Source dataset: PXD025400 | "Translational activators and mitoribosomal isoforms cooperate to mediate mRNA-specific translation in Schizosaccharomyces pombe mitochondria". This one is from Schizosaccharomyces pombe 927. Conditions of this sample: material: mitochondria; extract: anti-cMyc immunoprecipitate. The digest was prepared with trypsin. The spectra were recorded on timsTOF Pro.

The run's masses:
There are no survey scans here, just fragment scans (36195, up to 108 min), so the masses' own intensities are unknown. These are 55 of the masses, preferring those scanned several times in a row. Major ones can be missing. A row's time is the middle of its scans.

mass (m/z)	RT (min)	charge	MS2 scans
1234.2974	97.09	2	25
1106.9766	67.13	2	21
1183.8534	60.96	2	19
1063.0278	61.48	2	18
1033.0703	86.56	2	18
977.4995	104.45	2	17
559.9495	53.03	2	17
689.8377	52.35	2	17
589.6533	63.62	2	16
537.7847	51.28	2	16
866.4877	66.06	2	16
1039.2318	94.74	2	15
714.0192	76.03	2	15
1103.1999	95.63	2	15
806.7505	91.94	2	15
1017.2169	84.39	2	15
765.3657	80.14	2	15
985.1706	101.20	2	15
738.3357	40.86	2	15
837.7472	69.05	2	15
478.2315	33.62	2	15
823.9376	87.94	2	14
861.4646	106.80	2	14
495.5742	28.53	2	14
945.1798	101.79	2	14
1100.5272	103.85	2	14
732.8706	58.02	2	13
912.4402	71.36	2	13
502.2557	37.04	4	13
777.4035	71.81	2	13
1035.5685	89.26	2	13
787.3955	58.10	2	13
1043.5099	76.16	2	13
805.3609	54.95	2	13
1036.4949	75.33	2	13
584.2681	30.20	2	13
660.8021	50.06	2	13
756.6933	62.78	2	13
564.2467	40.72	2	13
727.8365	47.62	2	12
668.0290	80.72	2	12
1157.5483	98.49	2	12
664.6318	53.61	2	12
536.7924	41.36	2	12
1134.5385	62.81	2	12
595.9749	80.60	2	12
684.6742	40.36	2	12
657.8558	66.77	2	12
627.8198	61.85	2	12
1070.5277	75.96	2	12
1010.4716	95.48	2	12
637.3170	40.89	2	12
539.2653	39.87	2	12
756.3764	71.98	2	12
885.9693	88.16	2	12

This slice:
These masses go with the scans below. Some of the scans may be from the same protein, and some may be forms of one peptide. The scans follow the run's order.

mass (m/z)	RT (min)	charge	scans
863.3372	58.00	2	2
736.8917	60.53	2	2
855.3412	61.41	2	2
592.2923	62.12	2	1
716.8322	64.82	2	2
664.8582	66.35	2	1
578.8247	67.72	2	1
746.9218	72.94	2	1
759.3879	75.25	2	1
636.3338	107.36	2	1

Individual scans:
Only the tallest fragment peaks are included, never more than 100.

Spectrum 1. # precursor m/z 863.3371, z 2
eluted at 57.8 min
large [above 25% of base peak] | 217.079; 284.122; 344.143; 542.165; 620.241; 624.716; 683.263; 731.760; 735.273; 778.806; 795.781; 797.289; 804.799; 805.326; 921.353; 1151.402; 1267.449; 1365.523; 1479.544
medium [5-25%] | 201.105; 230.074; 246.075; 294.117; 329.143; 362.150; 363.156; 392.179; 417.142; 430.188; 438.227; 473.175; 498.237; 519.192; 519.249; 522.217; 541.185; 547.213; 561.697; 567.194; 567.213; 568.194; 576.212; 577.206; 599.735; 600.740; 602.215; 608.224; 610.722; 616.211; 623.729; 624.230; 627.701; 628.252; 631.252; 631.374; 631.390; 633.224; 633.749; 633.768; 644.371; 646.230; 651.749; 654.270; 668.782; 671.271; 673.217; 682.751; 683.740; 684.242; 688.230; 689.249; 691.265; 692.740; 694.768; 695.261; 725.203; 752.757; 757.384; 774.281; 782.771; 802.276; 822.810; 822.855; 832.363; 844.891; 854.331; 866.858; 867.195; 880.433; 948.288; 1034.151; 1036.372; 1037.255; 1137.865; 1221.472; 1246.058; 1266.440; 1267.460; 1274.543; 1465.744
Potential peptides:
- SM[Oxidation]RDNDWDDNVDEV (99%)
Matched peaks: {"1151.402": "b9", "1479.544": "b12", "620.241": "b5", "735.273": "b6", "804.799": "b13++", "624.716": "b10-NH3++", "731.760": "b12-NH3++", "921.353": "b7", "795.781": "b13-H2O++", "344.143": "y3-H2O", "805.326": "y7", "671.271": "b6-CH4SO", "633.224": "b10++", "576.212": "b9++", "1036.372": "b8", "624.230": "b10-H2O++", "362.150": "y3", "682.751": "b11++", "854.331": "precursor-H2O++", "417.142": "int. DWD", "567.194": "b9-H2O++", "329.143": "int. DNV"}

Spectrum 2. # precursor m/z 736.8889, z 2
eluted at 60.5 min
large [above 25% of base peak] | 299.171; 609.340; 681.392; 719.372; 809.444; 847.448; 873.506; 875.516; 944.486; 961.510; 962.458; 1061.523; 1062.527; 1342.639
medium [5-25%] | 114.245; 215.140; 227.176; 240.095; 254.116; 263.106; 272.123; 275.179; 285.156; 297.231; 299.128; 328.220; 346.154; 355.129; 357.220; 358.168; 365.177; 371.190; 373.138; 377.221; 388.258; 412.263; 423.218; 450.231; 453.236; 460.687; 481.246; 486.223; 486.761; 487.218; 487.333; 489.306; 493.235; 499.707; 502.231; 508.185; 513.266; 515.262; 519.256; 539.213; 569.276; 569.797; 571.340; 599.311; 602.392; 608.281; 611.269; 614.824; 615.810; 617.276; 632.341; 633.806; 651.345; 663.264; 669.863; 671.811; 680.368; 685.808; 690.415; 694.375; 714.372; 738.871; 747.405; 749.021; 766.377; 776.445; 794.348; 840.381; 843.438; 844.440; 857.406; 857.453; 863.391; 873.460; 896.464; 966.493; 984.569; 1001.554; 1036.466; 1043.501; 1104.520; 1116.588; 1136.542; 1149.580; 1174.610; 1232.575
Potential peptides:
- ANLIVDQSLDTQR (99%)
Matched peaks: {"962.458": "y8", "719.372": "y6", "1061.523": "y9", "299.171": "b3", "1043.501": "y9-H2O", "632.341": "y5", "412.263": "b4", "1174.610": "y10", "502.231": "y4-NH3", "519.256": "y4"}
Likely interfering peptide: IQQC[Carbamidomethyl]TYASVFTR, 2+, precursor 737.36. Ions: y5 609.340, y7 843.438, y8 944.486, y9 1104.520, y10 1232.575

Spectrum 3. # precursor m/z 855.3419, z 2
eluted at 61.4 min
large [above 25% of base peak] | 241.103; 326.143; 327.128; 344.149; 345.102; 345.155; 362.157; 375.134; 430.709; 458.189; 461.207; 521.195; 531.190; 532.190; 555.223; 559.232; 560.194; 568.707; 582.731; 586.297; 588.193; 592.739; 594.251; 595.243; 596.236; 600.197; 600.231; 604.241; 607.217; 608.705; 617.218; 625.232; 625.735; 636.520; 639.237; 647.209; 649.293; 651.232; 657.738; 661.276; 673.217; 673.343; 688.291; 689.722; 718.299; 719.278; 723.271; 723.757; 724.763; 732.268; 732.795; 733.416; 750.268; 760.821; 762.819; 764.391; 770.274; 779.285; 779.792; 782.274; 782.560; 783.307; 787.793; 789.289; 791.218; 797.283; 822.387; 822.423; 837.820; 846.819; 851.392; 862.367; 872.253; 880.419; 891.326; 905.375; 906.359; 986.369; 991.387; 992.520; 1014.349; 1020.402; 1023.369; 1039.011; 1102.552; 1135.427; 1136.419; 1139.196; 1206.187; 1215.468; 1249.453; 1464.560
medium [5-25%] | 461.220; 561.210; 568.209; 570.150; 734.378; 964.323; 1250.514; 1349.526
Compared with scan 1, the neutral mass is about 15.99 Da lighter. The peaks in common include scan 1's y3. Shifted by that mass: scan 1's b5 to 604.241, b6 to 719.278, b7 to 905.375, b8 to 1020.402, b9 to 1135.427.
Potential peptides:
- SMRDNDWDDNVDEV (99%)
Matched peaks: {"719.278": "b6", "723.271": "b12-H2O++", "362.157": "y3", "732.268": "b12++", "991.387": "y8", "1020.402": "b8", "1135.427": "b9", "846.819": "precursor-NH3++", "625.735": "b10++ isotope", "625.232": "b10++", "604.241": "b5", "787.793": "b13-H2O++", "344.149": "y3-H2O", "905.375": "b7", "1249.453": "b10", "723.757": "b12-NH3++", "461.220": "y4", "568.209": "b9++"}

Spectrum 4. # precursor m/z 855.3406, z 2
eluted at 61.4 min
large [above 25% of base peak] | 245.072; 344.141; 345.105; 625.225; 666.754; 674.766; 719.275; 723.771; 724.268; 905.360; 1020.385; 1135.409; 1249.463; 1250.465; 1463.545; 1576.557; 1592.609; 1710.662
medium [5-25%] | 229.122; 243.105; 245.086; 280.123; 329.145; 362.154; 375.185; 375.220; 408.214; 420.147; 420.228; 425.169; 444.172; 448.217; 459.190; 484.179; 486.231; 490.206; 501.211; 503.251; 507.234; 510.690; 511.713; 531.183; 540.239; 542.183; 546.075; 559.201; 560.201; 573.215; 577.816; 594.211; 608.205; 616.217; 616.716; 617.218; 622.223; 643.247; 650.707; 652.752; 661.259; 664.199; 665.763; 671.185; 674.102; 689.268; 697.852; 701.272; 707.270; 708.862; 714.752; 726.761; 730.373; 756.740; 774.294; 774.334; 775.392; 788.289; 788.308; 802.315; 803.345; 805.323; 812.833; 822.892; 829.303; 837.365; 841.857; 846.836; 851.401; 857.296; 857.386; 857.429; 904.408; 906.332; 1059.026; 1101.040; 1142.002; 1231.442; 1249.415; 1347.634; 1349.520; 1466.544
The same precursor as scan 3 and at about the same time. The peaks in common include scan 3's b6, b7, b8, b9, b10, b10++ and y3.
Potential peptides:
- SMRDNDWDDNVDEV (99%)
Matched peaks: {"1135.409": "b9", "719.275": "b6", "1592.609": "b13", "1463.545": "b12", "905.360": "b7", "1020.385": "b8", "674.766": "b11++", "724.268": "b12-NH3++ isotope", "625.225": "b10++", "723.771": "b12-NH3++", "345.105": "int. DND", "1250.465": "b10 isotope", "1249.463": "b10", "344.141": "y3-H2O", "490.206": "b4", "846.836": "precursor-NH3++", "1231.442": "b10-H2O", "444.172": "b7-H2O++", "617.218": "b10-NH3++ isotope", "329.145": "int. DNV", "616.716": "b10-NH3++", "616.217": "b10-H2O++", "665.763": "b11-H2O++", "362.154": "y3", "375.185": "b3", "229.122": "y2-H2O", "531.183": "int. DNDW", "701.272": "b6-H2O", "510.690": "b8++", "788.289": "y7-NH3", "559.201": "b9-H2O++", "805.323": "y7"}

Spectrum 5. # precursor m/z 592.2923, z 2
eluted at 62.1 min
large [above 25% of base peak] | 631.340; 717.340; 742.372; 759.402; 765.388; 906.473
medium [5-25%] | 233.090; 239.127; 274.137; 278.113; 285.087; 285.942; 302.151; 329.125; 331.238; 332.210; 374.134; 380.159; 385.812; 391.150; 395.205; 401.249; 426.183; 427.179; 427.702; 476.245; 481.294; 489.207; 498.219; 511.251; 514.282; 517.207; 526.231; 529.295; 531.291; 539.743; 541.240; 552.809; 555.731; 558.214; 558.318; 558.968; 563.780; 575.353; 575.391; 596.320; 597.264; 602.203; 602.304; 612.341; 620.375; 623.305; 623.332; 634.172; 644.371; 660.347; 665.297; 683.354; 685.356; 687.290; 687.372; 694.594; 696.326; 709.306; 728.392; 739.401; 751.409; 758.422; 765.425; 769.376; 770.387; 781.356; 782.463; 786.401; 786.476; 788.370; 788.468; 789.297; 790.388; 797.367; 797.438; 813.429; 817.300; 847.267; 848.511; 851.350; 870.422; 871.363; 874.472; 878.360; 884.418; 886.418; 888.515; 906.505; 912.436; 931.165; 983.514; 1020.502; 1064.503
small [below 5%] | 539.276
Potential peptides:
- YNFQDEVLR (98%)
Matched peaks: {"631.340": "y5", "759.402": "y6", "906.473": "y7", "742.372": "y6-NH3", "1020.502": "y8", "278.113": "b2", "878.360": "b7-H2O"}

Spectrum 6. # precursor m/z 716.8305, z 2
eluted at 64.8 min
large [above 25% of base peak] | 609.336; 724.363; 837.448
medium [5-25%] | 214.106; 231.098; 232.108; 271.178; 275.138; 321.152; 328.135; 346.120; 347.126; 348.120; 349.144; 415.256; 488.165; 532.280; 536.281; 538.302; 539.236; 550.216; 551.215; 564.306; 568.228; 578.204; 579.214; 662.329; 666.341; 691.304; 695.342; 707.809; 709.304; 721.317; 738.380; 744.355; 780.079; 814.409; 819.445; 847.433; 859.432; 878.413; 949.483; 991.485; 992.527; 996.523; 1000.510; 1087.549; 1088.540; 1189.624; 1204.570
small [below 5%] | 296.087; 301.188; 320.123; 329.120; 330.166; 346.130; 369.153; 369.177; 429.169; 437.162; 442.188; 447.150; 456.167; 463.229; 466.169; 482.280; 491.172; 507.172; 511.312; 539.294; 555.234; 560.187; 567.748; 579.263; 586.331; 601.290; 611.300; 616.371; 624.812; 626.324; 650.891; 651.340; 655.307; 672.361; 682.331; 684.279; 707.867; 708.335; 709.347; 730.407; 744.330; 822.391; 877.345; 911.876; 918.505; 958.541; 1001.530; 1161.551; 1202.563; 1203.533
Potential peptides:
- TEDSYIDASYLR (99%)
Matched peaks: {"724.363": "y6", "837.448": "y7", "609.336": "y5", "1000.510": "y8", "538.302": "y4", "346.120": "b3", "691.304": "b6-H2O", "231.098": "b2", "1087.549": "y9", "709.304": "b6", "819.445": "y7-H2O", "578.204": "b5-H2O", "271.178": "y2-NH3", "877.345": "b8-H2O", "1202.563": "y10"}

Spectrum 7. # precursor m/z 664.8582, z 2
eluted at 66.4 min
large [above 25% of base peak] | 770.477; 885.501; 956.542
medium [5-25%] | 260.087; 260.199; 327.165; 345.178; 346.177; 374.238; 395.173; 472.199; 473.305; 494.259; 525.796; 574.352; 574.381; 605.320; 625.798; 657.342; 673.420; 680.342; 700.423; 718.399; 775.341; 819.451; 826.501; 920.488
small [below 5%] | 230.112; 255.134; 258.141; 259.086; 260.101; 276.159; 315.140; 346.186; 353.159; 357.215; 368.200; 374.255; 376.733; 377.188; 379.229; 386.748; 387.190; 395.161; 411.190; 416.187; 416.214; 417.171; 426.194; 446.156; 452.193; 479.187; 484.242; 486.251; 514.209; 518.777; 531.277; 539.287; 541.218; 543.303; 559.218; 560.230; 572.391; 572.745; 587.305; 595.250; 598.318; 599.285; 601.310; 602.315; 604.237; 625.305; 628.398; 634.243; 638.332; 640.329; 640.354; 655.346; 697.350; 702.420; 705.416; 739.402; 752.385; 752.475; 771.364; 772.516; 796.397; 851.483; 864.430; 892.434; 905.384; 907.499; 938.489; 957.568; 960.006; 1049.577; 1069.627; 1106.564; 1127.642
Potential peptides:
- SDGIADPVTVNLK (99%)
Matched peaks: {"770.477": "y7", "956.542": "y9", "885.501": "y8", "260.087": "b3", "673.420": "y6", "574.352": "y5", "473.305": "y4", "374.238": "y3", "260.199": "y2", "752.475": "y7-H2O", "426.194": "b5-H2O", "1069.627": "y10", "541.218": "b6-H2O", "376.733": "y7-H2O++", "357.215": "y3-NH3"}

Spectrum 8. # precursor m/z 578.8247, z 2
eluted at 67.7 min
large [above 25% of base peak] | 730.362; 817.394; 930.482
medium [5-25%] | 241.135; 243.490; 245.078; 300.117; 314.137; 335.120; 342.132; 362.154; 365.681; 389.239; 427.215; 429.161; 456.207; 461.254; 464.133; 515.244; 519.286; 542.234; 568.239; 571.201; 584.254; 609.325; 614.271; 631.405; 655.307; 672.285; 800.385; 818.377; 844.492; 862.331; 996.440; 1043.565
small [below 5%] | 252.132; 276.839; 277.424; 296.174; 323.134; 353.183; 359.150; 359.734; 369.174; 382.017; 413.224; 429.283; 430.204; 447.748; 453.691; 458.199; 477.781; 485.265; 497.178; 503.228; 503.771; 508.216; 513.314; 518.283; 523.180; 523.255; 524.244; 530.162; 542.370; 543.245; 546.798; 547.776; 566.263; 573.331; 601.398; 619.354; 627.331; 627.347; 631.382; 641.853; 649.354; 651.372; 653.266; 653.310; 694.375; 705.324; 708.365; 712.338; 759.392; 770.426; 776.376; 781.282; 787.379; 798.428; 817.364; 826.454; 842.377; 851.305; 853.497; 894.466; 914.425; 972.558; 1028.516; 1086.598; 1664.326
Potential peptides:
- LLLSPDEIEK (99%)
Matched peaks: {"817.394": "y7", "730.362": "y6", "930.482": "y8", "429.161": "int. SPDE", "342.132": "int. PDE", "1043.565": "y9", "389.239": "y3", "245.078": "int. DE", "584.254": "int. PDEIE", "365.681": "y6++", "300.117": "int. SPD", "518.283": "y4"}

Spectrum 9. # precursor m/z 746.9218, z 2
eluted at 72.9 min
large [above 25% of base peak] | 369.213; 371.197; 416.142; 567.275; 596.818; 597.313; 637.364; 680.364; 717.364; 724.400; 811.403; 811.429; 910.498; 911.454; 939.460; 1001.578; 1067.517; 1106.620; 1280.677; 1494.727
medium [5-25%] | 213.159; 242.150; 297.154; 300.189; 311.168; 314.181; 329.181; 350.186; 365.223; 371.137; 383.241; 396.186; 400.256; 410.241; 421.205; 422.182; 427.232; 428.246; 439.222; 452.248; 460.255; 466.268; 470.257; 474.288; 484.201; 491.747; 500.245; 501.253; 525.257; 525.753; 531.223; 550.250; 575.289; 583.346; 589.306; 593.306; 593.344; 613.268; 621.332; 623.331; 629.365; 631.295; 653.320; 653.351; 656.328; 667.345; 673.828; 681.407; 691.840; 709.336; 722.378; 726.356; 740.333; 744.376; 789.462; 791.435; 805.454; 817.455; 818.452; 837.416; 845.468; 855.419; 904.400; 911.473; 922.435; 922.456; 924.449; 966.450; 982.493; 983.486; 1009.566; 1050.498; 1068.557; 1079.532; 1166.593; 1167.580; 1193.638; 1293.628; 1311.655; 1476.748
Potential peptides:
- VISSPVVSSPIHALS (99%)
Matched peaks: {"1106.620": "y11", "910.498": "y9", "811.429": "y8", "1280.677": "y13", "637.364": "y6", "724.400": "y7", "369.213": "b4-H2O", "583.346": "b6", "466.268": "b5-H2O", "427.232": "y4", "1009.566": "y10", "1193.638": "y12", "213.159": "b2", "470.257": "int. PVVSS", "300.189": "b3"}

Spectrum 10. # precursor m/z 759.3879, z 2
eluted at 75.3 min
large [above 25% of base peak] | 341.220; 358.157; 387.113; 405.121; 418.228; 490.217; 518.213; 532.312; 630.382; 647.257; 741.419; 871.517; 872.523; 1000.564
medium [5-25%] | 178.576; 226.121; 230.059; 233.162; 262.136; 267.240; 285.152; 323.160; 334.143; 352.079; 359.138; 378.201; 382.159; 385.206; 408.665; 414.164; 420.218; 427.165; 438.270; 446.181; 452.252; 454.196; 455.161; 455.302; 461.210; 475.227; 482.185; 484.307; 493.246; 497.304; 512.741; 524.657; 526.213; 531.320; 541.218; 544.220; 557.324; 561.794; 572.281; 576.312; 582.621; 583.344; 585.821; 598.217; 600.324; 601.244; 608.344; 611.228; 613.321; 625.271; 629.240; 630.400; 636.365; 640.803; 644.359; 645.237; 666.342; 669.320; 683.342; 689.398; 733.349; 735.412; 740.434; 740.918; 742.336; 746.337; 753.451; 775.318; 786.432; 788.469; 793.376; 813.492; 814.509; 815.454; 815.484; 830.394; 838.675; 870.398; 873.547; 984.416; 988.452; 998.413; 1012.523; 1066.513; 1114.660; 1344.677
Potential peptides:
- SDSDLELQVIGVDK (99%)
Matched peaks: {"418.228": "y4", "1000.564": "y9", "405.121": "b4", "871.517": "y8", "630.382": "y6", "387.113": "b4-H2O", "341.220": "int. LQV", "647.257": "b6", "741.419": "y7-NH3", "518.213": "b5", "358.157": "int. DLE", "531.320": "y5", "629.240": "b6-H2O", "742.336": "b7-H2O", "557.324": "y10++", "262.136": "y2", "385.206": "int. IGVD", "870.398": "b8-H2O", "740.434": "y7-H2O"}

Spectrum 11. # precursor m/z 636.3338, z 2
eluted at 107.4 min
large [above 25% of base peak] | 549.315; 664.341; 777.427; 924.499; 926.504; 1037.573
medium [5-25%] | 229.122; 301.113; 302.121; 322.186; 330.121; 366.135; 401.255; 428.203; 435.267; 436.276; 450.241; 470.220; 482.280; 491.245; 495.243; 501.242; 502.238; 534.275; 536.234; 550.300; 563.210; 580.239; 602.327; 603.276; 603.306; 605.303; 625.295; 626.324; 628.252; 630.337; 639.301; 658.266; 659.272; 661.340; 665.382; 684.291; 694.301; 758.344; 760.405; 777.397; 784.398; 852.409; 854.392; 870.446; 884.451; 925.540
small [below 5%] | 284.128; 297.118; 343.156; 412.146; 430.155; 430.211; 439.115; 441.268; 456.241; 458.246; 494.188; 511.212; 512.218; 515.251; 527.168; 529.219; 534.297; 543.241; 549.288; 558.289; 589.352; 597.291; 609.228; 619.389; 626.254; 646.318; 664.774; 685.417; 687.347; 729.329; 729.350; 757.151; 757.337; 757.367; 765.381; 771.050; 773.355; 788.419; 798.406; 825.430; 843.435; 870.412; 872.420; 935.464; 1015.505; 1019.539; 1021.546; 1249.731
Potential peptides:
- FSIFLDQVFR (90%)
Matched peaks: {"664.341": "y5", "924.499": "y7", "777.427": "y6", "1037.573": "y8", "549.315": "y4", "760.405": "y6-NH3", "322.186": "y2"}

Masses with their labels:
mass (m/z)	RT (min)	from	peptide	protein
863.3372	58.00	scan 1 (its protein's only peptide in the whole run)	SM[Oxidation]RDNDWDDNVDEV	tvp15 (rests on one peptide)
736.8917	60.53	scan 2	ANLIVDQSLDTQR	pst2
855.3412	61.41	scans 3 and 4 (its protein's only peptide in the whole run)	SMRDNDWDDNVDEV	tvp15 (rests on one peptide)
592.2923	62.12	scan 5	YNFQDEVLR	msy1
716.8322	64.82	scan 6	TEDSYIDASYLR	pst2
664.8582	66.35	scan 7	SDGIADPVTVNLK	msy1
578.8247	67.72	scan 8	LLLSPDEIEK	nhe1
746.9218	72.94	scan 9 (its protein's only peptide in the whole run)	VISSPVVSSPIHALS	emr1 (rests on one peptide)
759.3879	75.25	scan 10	SDSDLELQVIGVDK	nhe1
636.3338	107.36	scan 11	FSIFLDQVFR	pst2

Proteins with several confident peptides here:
- Scans 2, 6 and 11: 3 peptides of Paired amphipathic helix protein pst2 (pst2, O13919). These scans cover residues 610-619, 925-937 and 1014-1025 of its 1075 residues.
- Scans 5 and 7: 2 peptides of Mechanosensitive ion channel protein Msy1 (msy1, O74839). These scans cover residues 713-725 and 778-786 of its 1011 residues.
- Scans 8 and 10: 2 peptides of Na(+)/H(+) antiporter (nhe1, P36606). These scans cover residues 384-393 and 449-462 of its 468 residues.